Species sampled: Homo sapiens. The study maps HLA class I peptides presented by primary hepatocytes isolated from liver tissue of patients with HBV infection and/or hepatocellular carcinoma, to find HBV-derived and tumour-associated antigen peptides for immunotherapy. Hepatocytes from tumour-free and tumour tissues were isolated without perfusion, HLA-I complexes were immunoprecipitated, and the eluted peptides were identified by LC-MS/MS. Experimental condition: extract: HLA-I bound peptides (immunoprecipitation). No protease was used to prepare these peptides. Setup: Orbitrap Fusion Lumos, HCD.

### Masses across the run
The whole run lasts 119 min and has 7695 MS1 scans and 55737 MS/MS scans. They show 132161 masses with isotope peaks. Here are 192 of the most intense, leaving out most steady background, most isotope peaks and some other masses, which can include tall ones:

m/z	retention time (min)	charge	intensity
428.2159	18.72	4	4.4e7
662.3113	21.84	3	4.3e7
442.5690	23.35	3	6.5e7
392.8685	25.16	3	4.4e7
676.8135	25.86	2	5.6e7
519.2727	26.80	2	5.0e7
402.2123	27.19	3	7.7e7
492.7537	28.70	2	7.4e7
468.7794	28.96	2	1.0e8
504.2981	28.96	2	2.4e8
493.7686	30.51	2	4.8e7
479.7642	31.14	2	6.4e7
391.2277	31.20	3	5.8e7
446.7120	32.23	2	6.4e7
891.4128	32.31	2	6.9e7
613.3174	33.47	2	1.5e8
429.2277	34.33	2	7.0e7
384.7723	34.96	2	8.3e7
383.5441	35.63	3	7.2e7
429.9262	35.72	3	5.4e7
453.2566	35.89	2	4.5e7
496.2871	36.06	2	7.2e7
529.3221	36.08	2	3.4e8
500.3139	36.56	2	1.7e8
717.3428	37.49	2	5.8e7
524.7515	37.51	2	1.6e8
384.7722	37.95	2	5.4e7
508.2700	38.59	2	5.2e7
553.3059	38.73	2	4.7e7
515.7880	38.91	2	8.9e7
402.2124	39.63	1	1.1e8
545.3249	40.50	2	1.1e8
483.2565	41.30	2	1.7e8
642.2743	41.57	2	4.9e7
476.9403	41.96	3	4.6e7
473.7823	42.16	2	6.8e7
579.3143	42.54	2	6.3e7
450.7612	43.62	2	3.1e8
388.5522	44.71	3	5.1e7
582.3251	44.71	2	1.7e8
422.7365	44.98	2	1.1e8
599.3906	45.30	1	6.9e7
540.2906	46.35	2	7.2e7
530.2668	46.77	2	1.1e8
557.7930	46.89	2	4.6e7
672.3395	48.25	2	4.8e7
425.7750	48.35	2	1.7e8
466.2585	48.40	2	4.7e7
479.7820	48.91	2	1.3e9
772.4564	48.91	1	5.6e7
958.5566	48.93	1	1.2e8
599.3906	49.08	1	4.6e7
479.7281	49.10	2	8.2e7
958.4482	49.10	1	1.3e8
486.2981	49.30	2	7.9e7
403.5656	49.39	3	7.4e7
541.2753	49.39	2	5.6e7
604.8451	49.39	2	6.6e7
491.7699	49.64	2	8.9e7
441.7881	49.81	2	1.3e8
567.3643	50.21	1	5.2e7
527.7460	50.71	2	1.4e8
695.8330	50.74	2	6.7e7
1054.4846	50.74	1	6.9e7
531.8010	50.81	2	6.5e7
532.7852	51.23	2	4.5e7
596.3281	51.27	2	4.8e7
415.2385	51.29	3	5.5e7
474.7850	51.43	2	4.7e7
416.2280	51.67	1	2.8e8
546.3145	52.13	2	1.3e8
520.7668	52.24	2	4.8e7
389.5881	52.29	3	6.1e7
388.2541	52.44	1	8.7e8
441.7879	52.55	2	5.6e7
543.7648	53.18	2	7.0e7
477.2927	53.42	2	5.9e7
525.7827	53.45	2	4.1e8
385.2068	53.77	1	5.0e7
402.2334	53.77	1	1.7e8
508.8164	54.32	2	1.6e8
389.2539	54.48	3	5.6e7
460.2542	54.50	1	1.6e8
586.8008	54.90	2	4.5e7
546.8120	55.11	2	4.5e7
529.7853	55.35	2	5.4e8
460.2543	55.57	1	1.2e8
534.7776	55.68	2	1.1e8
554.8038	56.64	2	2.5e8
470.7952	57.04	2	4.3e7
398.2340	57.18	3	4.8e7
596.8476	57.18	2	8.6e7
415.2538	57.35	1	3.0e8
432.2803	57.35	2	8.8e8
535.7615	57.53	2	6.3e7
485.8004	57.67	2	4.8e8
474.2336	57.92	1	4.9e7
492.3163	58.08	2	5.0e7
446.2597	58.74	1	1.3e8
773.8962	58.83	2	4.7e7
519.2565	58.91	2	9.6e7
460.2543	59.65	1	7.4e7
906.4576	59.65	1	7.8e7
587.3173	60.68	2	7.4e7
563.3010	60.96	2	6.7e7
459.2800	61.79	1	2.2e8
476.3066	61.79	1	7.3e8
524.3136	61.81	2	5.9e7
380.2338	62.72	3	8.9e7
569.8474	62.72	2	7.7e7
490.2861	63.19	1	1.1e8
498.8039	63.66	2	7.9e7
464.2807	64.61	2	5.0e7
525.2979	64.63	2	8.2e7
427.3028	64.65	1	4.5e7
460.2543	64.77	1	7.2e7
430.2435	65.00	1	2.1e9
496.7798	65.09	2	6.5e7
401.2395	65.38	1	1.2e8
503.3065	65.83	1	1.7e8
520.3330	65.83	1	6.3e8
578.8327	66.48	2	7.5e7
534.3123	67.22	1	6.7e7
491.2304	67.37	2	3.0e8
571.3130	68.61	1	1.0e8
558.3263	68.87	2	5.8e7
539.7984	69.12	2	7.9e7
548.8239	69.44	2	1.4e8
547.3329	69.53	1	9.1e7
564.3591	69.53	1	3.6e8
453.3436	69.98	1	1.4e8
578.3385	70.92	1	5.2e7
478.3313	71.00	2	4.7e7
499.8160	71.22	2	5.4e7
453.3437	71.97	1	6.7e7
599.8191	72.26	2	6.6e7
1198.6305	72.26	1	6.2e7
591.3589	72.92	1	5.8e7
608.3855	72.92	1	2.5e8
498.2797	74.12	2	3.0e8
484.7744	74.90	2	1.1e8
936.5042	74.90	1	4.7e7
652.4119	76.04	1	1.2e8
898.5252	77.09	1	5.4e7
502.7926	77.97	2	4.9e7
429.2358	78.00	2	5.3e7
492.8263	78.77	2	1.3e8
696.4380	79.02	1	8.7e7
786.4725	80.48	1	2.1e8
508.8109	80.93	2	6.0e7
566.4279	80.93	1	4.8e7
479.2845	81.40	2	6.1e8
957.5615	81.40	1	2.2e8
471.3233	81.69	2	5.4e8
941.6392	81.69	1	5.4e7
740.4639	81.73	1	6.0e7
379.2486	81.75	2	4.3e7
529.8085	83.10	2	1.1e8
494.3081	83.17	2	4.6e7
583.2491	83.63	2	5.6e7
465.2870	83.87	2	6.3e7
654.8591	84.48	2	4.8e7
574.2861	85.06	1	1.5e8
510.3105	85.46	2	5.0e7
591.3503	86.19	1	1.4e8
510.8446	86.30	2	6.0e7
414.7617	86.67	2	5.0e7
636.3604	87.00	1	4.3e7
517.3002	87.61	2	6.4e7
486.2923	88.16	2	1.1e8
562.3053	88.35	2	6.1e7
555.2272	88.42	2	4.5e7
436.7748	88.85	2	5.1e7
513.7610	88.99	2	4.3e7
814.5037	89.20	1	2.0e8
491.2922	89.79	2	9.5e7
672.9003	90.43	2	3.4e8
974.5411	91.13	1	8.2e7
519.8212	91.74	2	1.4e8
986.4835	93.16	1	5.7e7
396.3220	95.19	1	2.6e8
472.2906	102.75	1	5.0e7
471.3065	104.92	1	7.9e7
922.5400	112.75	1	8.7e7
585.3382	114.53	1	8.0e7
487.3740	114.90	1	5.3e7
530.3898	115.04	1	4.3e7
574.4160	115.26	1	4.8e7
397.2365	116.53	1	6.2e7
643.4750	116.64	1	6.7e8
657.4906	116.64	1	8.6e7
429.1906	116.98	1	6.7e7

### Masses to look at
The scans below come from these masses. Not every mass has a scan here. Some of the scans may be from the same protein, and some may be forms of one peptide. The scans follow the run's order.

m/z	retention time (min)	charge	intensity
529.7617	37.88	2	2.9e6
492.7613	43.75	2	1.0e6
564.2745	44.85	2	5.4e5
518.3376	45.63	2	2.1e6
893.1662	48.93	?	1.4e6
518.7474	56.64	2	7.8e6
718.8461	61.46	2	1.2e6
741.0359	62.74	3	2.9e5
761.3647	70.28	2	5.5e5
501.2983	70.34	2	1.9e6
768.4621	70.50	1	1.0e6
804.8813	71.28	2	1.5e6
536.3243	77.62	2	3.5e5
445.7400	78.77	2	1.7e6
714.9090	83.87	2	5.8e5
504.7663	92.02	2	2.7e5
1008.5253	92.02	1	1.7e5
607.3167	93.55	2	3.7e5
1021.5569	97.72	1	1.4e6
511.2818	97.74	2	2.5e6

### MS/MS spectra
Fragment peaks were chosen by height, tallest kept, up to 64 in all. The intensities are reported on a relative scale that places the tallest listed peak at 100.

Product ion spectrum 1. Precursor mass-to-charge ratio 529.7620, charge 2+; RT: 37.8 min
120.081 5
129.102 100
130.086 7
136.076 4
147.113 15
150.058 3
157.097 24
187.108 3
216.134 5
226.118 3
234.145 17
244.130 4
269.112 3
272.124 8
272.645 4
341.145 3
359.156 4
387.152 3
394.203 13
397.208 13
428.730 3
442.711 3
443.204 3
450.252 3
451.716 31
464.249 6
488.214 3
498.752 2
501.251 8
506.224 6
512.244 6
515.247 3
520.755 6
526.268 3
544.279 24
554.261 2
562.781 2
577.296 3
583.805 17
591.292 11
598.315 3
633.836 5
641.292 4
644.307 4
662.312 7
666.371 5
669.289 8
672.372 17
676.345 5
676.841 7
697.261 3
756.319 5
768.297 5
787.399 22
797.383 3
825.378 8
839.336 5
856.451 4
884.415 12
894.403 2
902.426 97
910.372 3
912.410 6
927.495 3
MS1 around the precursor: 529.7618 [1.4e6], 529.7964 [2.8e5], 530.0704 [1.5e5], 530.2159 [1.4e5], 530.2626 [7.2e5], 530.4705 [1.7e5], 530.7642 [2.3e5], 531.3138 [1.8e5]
Sequences that fit:
- GVDDKFYSK (confidence 99%)
From: Tubulin-folding cofactor B (TBCB, Q99426)
Assigned peaks:
- a2, 129.102
- y7, 902.426
- y7^2+, 451.716
- b2, 157.097
- y4, 544.279
- y6, 787.399
- y5, 672.372
- y2, 234.145
- y1, 147.113
- y3, 397.208
- y6^2+, 394.203
- y7-18, 884.415
- b7, 825.378
- y8^2+, 501.251
- b3, 272.124
- y1-17, 130.086
- b6, 662.312
- prec-18^2+, 520.755
- int(DDKF), 506.224
- b8, 912.410
- immonium F, 120.081
- y2-18, 216.134
- a4, 359.156
- y4^2+, 272.645
- a3, 244.130
- immonium Y, 136.076
- b6-18, 644.307
- a7, 797.383
- b4, 387.152
- b5, 515.247
- y7-17^2+, 443.204
- y4-18, 526.268
- y7-18^2+, 442.711
- b8-18, 894.403
- int(DKFY), 554.261

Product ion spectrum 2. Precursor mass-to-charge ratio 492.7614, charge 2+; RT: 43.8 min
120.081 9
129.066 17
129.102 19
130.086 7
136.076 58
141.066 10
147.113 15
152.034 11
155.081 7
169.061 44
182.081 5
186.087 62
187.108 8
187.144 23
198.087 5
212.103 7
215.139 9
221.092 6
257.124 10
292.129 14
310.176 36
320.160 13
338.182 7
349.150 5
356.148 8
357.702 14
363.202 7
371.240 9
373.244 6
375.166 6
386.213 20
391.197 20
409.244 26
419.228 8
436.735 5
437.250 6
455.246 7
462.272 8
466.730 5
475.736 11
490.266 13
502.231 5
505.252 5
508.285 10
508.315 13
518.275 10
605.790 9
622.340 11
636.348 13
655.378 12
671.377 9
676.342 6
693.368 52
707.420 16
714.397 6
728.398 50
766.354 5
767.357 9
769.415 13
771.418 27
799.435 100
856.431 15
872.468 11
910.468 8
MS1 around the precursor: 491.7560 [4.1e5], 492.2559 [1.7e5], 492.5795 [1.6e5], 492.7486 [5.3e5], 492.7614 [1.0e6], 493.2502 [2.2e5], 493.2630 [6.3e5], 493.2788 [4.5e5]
Sequences that fit:
- GQAGYVVYK (confidence 99%)
From: Hydroxyproline dehydrogenase (PRODH2, Q9UF12)
Assigned peaks:
- y7, 799.435
- b2, 186.087
- immonium Y, 136.076
- y6, 728.398
- b2-17, 169.061
- y2, 310.176
- y3, 409.244
- int(AGYV), 391.197
- y1-18, 129.102
- y1, 147.113
- int(GYV), 320.160
- y4, 508.315
- b3, 257.124
- y5, 671.377
- int(GYVV), 419.228
- y8-17, 910.468
- y1-17, 130.086
- int(GY), 221.092
Another precursor seems to contribute: GAYGQAVRY/2 at m/z 492.75, with b2 129.066, y1 182.081, b3 292.129, y2 338.182, b4 349.150, y3 437.250, y4 508.285, y5 636.348, y6 693.368, y7 856.431

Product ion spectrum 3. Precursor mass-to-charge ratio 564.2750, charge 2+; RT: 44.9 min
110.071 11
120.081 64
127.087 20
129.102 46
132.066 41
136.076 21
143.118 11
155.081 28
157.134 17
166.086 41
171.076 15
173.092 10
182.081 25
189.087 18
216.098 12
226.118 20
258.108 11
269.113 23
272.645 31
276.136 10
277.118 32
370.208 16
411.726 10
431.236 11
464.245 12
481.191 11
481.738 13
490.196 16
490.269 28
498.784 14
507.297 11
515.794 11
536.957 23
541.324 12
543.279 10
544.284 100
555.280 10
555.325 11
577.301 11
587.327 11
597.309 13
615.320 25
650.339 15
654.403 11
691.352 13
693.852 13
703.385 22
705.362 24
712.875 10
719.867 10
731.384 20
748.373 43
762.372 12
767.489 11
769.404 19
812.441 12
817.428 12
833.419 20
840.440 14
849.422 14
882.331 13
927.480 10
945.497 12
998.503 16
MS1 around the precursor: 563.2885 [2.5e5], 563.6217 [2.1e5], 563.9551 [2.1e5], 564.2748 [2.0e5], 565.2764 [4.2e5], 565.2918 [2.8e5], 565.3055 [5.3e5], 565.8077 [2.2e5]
Sequences that fit:
- KM(ox)TISQQEF (confidence 99%)
From: Putative PIP5K1A and PSMD4-like protein (PIPSL, A2A3N6) (or a close relative)
Assigned peaks:
- immonium F, 120.081
- y1, 166.086
- y2-18, 277.118
- b4, 490.269
- b6, 705.362
- b7, 833.419
- b8^2+, 481.738
- b5, 577.301
- b2, 276.136

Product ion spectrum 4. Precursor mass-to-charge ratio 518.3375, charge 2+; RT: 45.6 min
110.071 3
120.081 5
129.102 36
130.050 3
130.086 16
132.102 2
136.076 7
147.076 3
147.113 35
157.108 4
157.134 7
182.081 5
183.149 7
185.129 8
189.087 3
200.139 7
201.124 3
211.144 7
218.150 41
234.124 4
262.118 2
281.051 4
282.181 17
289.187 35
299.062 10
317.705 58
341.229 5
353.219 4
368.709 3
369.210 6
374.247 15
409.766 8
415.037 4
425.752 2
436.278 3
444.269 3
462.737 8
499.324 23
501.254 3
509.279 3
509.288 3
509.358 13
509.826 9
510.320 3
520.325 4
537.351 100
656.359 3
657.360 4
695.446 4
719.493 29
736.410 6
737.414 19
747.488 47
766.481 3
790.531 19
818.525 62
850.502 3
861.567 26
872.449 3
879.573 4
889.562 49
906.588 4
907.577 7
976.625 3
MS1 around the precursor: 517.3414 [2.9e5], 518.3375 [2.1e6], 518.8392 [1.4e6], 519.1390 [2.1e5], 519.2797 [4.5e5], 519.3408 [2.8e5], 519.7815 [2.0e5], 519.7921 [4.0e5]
Sequences that fit:
- RIAPVPIAAK (confidence 99%)
From: Krueppel-like factor 15 (KLF15, Q9UIH9)
Assigned peaks:
- b5, 537.351
- b8, 818.525
- b6^2+, 317.705
- b9, 889.562
- b7, 747.488
- y2, 218.150
- y1-18, 129.102
- y3, 289.187
- y1, 147.113
- a7, 719.493
- a9, 861.567
- y5, 499.324
- a8, 790.531
- int(IAP), 282.181
- y1-17, 130.086
- b7^2+, 374.247
- a5, 509.358
- prec-17^2+, 509.826
- int(IA), 185.129
- b8^2+, 409.766
- int(PI-28), 183.149
- y2-18, 200.139
- int(PI), 211.144
- int(IA-28), 157.134
- b3, 341.229
- y7, 695.446
- y9, 879.573
- int(PIAA), 353.219
- b5-17, 520.325
- y2-17, 201.124
- b9-18^2+, 436.278
- y8, 766.481

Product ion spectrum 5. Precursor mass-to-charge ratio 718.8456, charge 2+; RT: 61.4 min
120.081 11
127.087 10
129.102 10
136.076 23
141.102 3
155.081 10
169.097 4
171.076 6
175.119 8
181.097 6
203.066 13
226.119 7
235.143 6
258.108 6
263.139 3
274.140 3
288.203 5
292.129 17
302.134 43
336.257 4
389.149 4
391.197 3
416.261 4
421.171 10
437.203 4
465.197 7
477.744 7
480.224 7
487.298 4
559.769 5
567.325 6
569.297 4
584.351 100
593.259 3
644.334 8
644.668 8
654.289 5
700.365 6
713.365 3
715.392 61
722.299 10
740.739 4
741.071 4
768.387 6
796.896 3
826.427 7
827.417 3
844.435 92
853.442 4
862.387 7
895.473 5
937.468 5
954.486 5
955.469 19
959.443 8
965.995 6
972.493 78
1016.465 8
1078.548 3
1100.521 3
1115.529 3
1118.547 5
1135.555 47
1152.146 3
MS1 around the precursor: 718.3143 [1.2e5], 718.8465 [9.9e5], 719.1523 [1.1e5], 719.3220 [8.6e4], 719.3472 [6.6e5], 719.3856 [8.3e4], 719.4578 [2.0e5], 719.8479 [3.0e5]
Sequences that fit:
- SDVYQEMPAQLR (confidence 99%)
From: 2-oxoisovalerate dehydrogenase subunit alpha, mitochondrial (BCKDHA, P12694)
Assigned peaks:
- y5, 584.351
- y7, 844.435
- y8, 972.493
- y6, 715.392
- y9, 1135.555
- b3, 302.134
- immonium Y, 136.076
- y8-17, 955.469
- int(YQ), 292.129
- b2, 203.066
- b6, 722.299
- int(YQE), 421.171
- y1, 175.119
- y7-18, 826.427
- b4, 465.197
- y8-18^2+, 477.744
- int(QE), 258.108
- y5-17, 567.325
- int(VY-28), 235.143
- y9-17^2+, 559.769
- y2, 288.203
- y8-18, 954.486
- a4, 437.203
- int(QEM), 389.149
- y4, 487.298
- y3, 416.261
- int(PA), 169.097
- int(VY), 263.139
- int(PA-28), 141.102
- int(VYQ), 391.197
- a3, 274.140
- b5, 593.259

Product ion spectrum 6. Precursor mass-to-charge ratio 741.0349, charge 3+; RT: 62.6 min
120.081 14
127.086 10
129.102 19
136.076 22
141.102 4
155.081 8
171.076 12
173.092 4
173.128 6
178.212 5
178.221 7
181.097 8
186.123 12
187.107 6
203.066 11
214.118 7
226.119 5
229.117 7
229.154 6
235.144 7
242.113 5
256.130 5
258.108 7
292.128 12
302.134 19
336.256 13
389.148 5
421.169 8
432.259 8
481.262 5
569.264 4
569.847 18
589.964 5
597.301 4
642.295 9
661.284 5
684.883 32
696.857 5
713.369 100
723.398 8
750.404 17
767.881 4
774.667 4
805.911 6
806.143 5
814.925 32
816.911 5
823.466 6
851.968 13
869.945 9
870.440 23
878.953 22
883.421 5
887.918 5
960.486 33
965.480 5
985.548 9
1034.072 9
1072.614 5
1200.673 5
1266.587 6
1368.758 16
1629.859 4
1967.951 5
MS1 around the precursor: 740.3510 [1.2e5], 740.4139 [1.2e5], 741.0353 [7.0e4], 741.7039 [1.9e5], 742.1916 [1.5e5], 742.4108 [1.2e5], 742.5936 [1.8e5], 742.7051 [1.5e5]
Compared with scan 5, the neutral mass is about 784.41 Da heavier. Shared peaks include that scan's b2 and b3. Moved by the same mass: that scan's y2 to 1072.614 (y9 here), y3 to 1200.673 (y10 here), y5 to 1368.758 (y12 here).
Sequences that fit:
- SDVYQEMPAQLRKQQESLA (confidence 90%)
From: 2-oxoisovalerate dehydrogenase subunit alpha, mitochondrial (BCKDHA, P12694)
Assigned peaks:
- y16^2+, 960.486
- y12^2+, 684.883
- y14^2+, 814.925
- y15-17^2+, 870.440
- immonium Y, 136.076
- y15^2+, 878.953
- b3, 302.134
- y13^2+, 750.404
- y12, 1368.758
- b2, 203.066
- y15-18^2+, 869.945
- int(YQE), 421.169
- y10, 1200.673
- int(QEM), 389.148
- y9, 1072.614

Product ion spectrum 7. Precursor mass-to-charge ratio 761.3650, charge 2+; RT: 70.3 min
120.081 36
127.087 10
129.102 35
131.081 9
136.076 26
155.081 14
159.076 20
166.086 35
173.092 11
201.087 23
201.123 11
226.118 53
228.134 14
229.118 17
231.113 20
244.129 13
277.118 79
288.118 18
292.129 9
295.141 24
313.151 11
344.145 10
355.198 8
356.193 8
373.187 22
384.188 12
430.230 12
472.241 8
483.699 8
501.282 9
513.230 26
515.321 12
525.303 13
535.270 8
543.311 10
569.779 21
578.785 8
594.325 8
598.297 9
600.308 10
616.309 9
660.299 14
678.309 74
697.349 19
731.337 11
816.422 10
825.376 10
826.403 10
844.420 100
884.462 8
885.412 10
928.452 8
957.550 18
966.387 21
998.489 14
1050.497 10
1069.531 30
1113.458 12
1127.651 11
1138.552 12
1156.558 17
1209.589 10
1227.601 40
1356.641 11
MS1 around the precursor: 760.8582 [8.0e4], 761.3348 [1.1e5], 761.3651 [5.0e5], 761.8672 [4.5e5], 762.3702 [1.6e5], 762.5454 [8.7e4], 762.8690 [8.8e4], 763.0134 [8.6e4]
Sequences that fit:
- LDDKPQFPGASAEF (confidence 99%)
From: 2-oxoisovalerate dehydrogenase subunit alpha, mitochondrial (BCKDHA, P12694)
Assigned peaks:
- b7, 844.420
- y2-18, 277.118
- y7, 678.309
- int(PQ), 226.118
- b12, 1227.601
- immonium F, 120.081
- y1, 166.086
- b10, 1069.531
- int(PGASAE), 513.230
- int(AE), 201.087
- int(PQF), 373.187
- b11-18^2+, 569.779
- int(AS), 159.076
- b6, 697.349
- int(SAE), 288.118
- b2, 229.118
- b11, 1156.558
- y7-18, 660.299
- b9, 998.489
- int(PG), 155.081
- int(DK), 244.129
- b11-18, 1138.552
- int(PGASA), 384.188
- int(PGAS), 313.151
- int(AE-28), 173.092
- b13, 1356.641
- a2, 201.123
- b12-18, 1209.589
- y8, 825.376
- int(PG-28), 127.087
- b7-18, 826.403
- y10, 1050.497
- b3, 344.145
- a7, 816.422
- int(KPQF), 501.282
- int(AS-28), 131.081
- int(PQFPGA), 598.297
- b11^2+, 578.785
- b4, 472.241
- b10^2+, 535.270

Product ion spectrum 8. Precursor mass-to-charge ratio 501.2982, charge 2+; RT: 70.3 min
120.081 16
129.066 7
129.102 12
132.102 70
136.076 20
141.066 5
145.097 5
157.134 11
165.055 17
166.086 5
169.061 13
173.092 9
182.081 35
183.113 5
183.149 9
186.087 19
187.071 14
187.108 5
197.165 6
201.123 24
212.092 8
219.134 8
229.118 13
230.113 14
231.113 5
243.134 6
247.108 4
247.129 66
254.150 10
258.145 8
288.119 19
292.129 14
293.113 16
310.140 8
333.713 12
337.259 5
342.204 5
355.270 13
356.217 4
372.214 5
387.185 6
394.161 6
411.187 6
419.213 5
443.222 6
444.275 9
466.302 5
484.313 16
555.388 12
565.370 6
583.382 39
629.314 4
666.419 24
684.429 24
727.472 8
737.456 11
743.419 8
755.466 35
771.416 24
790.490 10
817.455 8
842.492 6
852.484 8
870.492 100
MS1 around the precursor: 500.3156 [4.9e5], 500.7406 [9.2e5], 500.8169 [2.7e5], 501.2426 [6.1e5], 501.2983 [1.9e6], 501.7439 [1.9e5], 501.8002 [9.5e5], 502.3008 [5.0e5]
Sequences that fit:
- KLLEVTADL (confidence 99%)
From: Smoothelin (SMTN, P53814)
Assigned peaks:
- b8, 870.492
- y1, 132.102
- y2, 247.129
- b5, 583.382
- b7, 755.466
- b6, 684.429
- b6-18, 666.419
- int(VT), 201.123
- int(TAD), 288.119
- b4, 484.313
- int(AD), 187.071
- b3, 355.270
- y2-18, 229.118
- b6-18^2+, 333.713
- a5, 555.388
- b7-18, 737.456
- int(TA), 173.092
- a7, 727.472
- b8-18, 852.484
- int(LE), 243.134
- int(VTAD), 387.185
- b5-18, 565.370
- b3-18, 337.259
- b4-18, 466.302
- int(VT-18), 183.113
- y4, 419.213
- int(TA-28), 145.097
- int(LEV), 342.204
- y6-18, 629.314
- int(LLE), 356.217

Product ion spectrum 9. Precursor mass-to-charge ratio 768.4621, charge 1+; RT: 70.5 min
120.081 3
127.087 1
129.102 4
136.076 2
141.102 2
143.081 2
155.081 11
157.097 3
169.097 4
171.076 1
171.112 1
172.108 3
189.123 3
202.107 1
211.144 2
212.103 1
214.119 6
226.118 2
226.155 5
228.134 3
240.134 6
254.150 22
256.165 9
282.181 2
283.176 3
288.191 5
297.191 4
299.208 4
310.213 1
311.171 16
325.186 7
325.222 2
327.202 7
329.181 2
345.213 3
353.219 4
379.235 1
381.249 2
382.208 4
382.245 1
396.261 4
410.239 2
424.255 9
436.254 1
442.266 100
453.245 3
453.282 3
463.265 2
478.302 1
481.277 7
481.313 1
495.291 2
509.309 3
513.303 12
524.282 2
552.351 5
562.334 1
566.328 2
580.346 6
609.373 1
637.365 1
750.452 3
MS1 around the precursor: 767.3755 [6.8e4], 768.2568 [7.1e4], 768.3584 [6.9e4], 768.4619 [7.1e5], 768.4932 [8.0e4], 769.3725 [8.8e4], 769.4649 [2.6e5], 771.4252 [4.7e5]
Sequences that fit:
- VGVAPGVGL (confidence 99%)
From: Elastin (ELN, P15502)
Assigned peaks:
- y5, 442.266
- int(PGV), 254.150
- int(PGVG), 311.171
- y6, 513.303
- int(PG), 155.081
- b3, 256.165
- b5, 424.255
- b4, 327.202
- b6, 481.277
- int(GVAP), 325.186
- int(GVG), 214.119
- b7, 580.346
- a7, 552.351
- y3, 288.191
- a2, 129.102
- a4, 299.208
- int(AP), 169.097
- a5, 396.261
- y4, 345.213
- int(GVA), 228.134
- b2, 157.097
- a6, 453.282
- y2, 189.123
- prec-18, 750.452
- int(APG), 226.118
- int(AP-28), 141.102
- b6-18, 463.265
- b8, 637.365
- int(PG-28), 127.087
- b7-18, 562.334
- a8, 609.373
- y2-18, 171.112

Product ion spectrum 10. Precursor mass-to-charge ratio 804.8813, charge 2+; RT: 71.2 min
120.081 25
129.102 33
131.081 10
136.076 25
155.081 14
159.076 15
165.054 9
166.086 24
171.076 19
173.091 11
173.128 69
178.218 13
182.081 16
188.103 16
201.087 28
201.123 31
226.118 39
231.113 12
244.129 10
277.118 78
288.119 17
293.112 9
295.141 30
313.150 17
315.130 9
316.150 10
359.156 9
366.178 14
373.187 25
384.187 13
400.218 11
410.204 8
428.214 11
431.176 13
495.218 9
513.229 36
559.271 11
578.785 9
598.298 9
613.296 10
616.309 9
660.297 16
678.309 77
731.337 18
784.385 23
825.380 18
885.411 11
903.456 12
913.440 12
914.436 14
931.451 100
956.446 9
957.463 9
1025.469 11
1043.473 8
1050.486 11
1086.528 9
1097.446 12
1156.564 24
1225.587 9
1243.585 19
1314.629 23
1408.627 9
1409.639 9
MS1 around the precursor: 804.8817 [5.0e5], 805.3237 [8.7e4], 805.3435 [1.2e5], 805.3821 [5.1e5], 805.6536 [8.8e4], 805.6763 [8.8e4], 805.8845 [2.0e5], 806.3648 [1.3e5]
Relative to scan 7, the neutral mass is about 87.03 Da heavier. The peaks in common include scan 7's y1, y7, y8 and y10. Shifted by that mass: scan 7's b2 to 316.150 (b3 here), b3 to 431.176 (b4 here), b4 to 559.271 (b5 here), b6 to 784.385 (b7 here), b7 to 931.451 (b8 here).
Sequences that fit:
- SLDDKPQFPGASAEF (confidence 99%)
From: 2-oxoisovalerate dehydrogenase subunit alpha, mitochondrial (BCKDHA, P12694)
Assigned peaks:
- b8, 931.451
- y2-18, 277.118
- y7, 678.309
- a2, 173.128
- int(PQ), 226.118
- int(PGASAE), 513.229
- b2, 201.123
- int(AE), 201.087
- int(PQF), 373.187
- immonium F, 120.081
- b11, 1156.564
- y1, 166.086
- b7, 784.385
- b13, 1314.629
- b12, 1243.585
- y8, 825.380
- int(SAE), 288.119
- int(PGAS), 313.150
- y7-18, 660.297
- int(AS), 159.076
- int(PG), 155.081
- b4, 431.176
- int(PGASA), 384.187
- b8-18, 913.440
- a8, 903.456
- y10, 1050.486
- int(AE-28), 173.091
- b5, 559.271
- b3, 316.150
- int(AS-28), 131.081
- b12-18^2+, 613.296
- int(DK), 244.129
- int(DDK), 359.156
- y13 13C, 1409.639
- int(PQFPGA), 598.298
- y13, 1408.627
- b12-18, 1225.587
- b11^2+, 578.785

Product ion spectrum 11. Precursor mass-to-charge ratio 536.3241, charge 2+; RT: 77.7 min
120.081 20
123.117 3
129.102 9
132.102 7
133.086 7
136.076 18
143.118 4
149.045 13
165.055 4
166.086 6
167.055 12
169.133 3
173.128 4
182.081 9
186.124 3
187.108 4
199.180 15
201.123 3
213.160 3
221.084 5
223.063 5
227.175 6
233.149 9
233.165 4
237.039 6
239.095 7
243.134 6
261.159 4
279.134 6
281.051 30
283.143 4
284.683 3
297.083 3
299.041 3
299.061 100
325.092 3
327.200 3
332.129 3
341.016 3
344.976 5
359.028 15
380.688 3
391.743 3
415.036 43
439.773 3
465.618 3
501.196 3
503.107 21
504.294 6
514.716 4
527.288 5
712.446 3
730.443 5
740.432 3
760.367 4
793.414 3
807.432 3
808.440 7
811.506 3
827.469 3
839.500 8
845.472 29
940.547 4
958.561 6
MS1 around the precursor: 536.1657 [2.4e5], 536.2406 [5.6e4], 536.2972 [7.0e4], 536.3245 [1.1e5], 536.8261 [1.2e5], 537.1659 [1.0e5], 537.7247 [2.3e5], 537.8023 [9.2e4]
Sequences that fit:
- LLDERLVTL (confidence 95%)
From: Cytokine receptor-like factor 3 (CRLF3, Q8IUI8)
Assigned peaks:
- y7, 845.472
- a2, 199.180
- y2, 233.149
- b7, 839.500
- y1, 132.102
- y8, 958.561
- b2, 227.175
- y6, 730.443
- b8, 940.547
- b6, 740.432
- y7-18, 827.469
- a7, 811.506

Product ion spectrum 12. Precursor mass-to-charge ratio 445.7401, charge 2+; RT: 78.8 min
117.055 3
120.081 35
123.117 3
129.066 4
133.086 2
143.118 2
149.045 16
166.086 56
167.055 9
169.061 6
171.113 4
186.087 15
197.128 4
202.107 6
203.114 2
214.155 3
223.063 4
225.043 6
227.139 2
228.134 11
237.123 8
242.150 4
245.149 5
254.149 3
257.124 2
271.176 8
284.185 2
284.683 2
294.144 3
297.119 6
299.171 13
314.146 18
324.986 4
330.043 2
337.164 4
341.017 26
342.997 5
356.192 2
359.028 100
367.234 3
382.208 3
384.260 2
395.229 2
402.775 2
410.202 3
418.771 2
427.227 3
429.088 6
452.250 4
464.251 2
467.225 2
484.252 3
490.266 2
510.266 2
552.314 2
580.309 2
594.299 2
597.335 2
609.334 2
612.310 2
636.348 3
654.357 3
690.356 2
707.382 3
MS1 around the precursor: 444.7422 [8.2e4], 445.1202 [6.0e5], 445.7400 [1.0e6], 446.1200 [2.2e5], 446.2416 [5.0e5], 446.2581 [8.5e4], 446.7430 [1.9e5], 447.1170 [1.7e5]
Sequences that fit:
- GQQIGLGAF (confidence 80%)
- GAGLGAGLGAF (confidence 10%)
Assigned peaks (best match):
- y1, 166.086
- immonium F, 120.081
- b3, 314.146
- b2, 186.087
- int(QIG), 299.171
- int(GLG), 228.134
- y2, 237.123
- b2-17, 169.061
- b3-17, 297.119
- int(LGA), 242.150
- b5, 484.252
- y3, 294.144
- b7, 654.357
- b4-17, 410.202
- b8-18, 707.382
- b7-18, 636.348
- b4, 427.227
- b5-17, 467.225
- b6-17, 580.309
- b6, 597.335
- y5, 464.251

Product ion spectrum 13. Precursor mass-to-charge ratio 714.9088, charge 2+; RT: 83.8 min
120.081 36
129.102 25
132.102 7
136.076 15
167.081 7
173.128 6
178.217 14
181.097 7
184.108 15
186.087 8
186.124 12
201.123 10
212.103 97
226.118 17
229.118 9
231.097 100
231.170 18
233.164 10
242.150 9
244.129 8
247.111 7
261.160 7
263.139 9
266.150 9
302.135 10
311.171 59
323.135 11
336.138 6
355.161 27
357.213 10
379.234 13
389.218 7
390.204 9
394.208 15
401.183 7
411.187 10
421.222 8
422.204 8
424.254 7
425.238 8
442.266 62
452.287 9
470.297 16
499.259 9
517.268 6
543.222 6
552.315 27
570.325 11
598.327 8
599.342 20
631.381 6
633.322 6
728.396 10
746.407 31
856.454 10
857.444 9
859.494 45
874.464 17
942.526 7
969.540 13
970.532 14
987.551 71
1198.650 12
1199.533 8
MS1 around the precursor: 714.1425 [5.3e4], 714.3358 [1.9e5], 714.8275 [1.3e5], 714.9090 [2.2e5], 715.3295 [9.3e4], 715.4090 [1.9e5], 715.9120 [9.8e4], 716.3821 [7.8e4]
Sequences that fit:
- IDKLEFIQPNVI (confidence 99%)
From: 2-oxoisovalerate dehydrogenase subunit alpha, mitochondrial (BCKDHA, P12694)
Assigned peaks:
- b8, 987.551
- y4, 442.266
- int(PNV), 311.171
- b7, 859.494
- immonium F, 120.081
- b6, 746.407
- b5, 599.342
- y2, 231.170
- b4, 470.297
- b8-17, 970.532
- b8-18, 969.540
- b10, 1198.650
- y5, 570.325
- a2, 201.123
- b6-18, 728.396
- b3, 357.213
- int(LEF), 390.204
- b4-18, 452.287
- b2, 229.118
- y4-17, 425.238
- y1, 132.102
- y4-18, 424.254
- int(FIQ), 389.218

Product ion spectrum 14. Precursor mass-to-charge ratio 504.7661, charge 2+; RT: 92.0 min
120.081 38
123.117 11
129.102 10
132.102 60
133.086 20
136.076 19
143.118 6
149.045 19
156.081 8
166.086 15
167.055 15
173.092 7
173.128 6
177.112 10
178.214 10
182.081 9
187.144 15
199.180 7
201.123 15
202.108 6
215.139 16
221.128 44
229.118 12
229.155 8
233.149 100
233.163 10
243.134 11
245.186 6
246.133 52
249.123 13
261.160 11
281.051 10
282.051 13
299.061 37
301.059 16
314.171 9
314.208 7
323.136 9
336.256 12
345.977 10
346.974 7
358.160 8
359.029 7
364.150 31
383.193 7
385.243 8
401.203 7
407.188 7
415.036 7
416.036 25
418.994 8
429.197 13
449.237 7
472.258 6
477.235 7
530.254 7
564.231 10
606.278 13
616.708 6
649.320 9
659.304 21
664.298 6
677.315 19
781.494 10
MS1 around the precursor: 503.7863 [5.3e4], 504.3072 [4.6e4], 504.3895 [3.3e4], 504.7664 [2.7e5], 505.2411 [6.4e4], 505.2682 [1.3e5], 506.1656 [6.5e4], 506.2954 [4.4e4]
Sequences that fit:
- TFDIEAVTL (confidence 99%)
From: Cytokine receptor-like factor 3 (CRLF3, Q8IUI8)
Assigned peaks:
- y2, 233.149
- y1, 132.102
- a2, 221.128
- immonium F, 120.081
- b3, 364.150
- b6-18, 659.304
- b6, 677.315
- y2-18, 215.139
- int(DIEA), 429.197
- b2, 249.123
- b5, 606.278
- int(IEA), 314.171
- a6, 649.320
- int(DIE), 358.160
- y4-18, 385.243
- a4, 449.237
- y3-18, 314.208
- b4, 477.235
- int(EAVT), 401.203

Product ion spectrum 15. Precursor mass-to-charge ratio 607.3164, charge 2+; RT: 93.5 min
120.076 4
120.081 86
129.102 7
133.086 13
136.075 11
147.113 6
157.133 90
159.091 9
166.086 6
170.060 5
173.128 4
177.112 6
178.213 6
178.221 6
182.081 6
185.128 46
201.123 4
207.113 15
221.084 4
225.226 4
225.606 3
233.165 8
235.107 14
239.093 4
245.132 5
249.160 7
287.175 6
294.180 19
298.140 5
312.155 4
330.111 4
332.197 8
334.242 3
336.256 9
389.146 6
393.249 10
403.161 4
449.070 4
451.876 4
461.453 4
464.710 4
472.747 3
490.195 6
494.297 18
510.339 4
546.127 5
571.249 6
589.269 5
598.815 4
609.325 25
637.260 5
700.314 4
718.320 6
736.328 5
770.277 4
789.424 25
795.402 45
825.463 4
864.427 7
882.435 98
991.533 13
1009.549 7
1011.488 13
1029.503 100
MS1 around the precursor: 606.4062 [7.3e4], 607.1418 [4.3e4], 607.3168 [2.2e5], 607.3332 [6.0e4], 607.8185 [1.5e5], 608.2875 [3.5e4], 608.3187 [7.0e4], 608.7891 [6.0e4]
Sequences that fit:
- ALFSWDTVFK (confidence 99%)
From: Transmembrane protein 41A (TMEM41A, Q96HV5)
Assigned peaks:
- y8, 1029.503
- y7, 882.435
- a2, 157.133
- immonium F, 120.081
- b2, 185.128
- y6, 795.402
- y5, 609.325
- y2, 294.180
- y4, 494.297
- int(FS-28), 207.113
- int(FS), 235.107
- y8-18, 1011.488
- y3, 393.249
- immonium W, 159.091
- b3, 332.197
- y1-18, 129.102
- y7-18, 864.427
- y1, 147.113
- int(SWDT), 490.195
- int(SWD), 389.146
- int(WDT), 403.161
- int(TV-28), 173.128
- int(TV), 201.123

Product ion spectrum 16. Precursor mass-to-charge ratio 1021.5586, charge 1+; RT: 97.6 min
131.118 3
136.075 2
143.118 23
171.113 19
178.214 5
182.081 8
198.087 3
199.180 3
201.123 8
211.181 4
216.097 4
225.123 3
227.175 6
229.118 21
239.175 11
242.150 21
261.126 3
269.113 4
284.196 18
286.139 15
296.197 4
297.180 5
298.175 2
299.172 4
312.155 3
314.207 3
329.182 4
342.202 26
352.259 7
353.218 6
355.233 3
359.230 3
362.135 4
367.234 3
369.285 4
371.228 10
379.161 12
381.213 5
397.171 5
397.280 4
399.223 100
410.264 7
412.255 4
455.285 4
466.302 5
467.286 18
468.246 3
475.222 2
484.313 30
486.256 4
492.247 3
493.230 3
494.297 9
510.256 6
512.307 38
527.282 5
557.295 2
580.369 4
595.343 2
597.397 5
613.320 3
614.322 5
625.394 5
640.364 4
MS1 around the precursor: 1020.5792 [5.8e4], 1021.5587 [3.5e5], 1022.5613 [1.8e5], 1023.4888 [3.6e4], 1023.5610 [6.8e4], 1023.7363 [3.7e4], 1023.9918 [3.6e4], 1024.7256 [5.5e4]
Sequences that fit:
- GIIDILQSY (confidence 99%)
From: Putative PIP5K1A and PSMD4-like protein (PIPSL, A2A3N6) (or a close relative)
Assigned peaks:
- b4, 399.223
- b5, 512.307
- a5, 484.313
- int(IID), 342.202
- a2, 143.118
- int(ID), 229.118
- int(LQ), 242.150
- b2, 171.113
- b3, 284.196
- y3-18, 379.161
- a4, 371.228
- b5-18, 494.297
- y1, 182.081
- int(ID-28), 201.123
- int(II), 227.175
- y4, 510.256
- b4-18, 381.213
- y3, 397.171
- b6, 625.394
- a6, 597.397
- int(LQS), 329.182
- int(IIDI), 455.285
- y2, 269.113
- int(QS), 216.097
- y4-18, 492.247
- int(II-28), 199.180
- int(ILQ), 355.233
- int(QS-18), 198.087
- y4-17, 493.230
- immonium Y, 136.075

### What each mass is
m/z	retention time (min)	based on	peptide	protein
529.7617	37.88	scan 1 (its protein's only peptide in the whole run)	GVDDKFYSK	TBCB (rests on one peptide)
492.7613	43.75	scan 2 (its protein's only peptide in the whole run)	GQAGYVVYK	PRODH2 (rests on one peptide)
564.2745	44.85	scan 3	KM(ox)TISQQEF	PIPSL (or a close relative)
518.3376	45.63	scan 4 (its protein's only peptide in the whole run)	RIAPVPIAAK	KLF15 (rests on one peptide)
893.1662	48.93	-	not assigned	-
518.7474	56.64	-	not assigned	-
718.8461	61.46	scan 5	SDVYQEMPAQLR	BCKDHA
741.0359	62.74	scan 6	SDVYQEMPAQLRKQQESLA	BCKDHA
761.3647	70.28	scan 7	LDDKPQFPGASAEF	BCKDHA
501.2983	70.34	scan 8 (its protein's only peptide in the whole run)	KLLEVTADL	SMTN (rests on one peptide)
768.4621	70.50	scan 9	VGVAPGVGL	ELN
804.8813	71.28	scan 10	SLDDKPQFPGASAEF	BCKDHA
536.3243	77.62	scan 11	LLDERLVTL	CRLF3
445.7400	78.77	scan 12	GQQIGLGAF (uncertain)	-
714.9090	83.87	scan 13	IDKLEFIQPNVI	BCKDHA
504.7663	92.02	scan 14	TFDIEAVTL	CRLF3
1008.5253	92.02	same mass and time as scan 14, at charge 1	TFDIEAVTL	CRLF3
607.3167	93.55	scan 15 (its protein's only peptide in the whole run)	ALFSWDTVFK	TMEM41A (rests on one peptide)
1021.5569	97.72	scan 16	GIIDILQSY	PIPSL (or a close relative)
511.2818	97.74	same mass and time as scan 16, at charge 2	GIIDILQSY	PIPSL (or a close relative)

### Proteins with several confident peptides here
- Scans 3 and 16: 2 peptides of Putative PIP5K1A and PSMD4-like protein (PIPSL, A2A3N6). These scans cover residues 348-356 and 747-755 of its 862 residues. Each could also come from a close relative.
- Scans 5, 6, 7, 10 and 13: 5 peptides of 2-oxoisovalerate dehydrogenase subunit alpha, mitochondrial (BCKDHA, P12694). These scans cover residues 47-73 and 410-428 of its 445 residues.
- Scans 11 and 14: 2 peptides of Cytokine receptor-like factor 3 (CRLF3, Q8IUI8). These scans cover residues 69-77 and 381-389 of its 442 residues.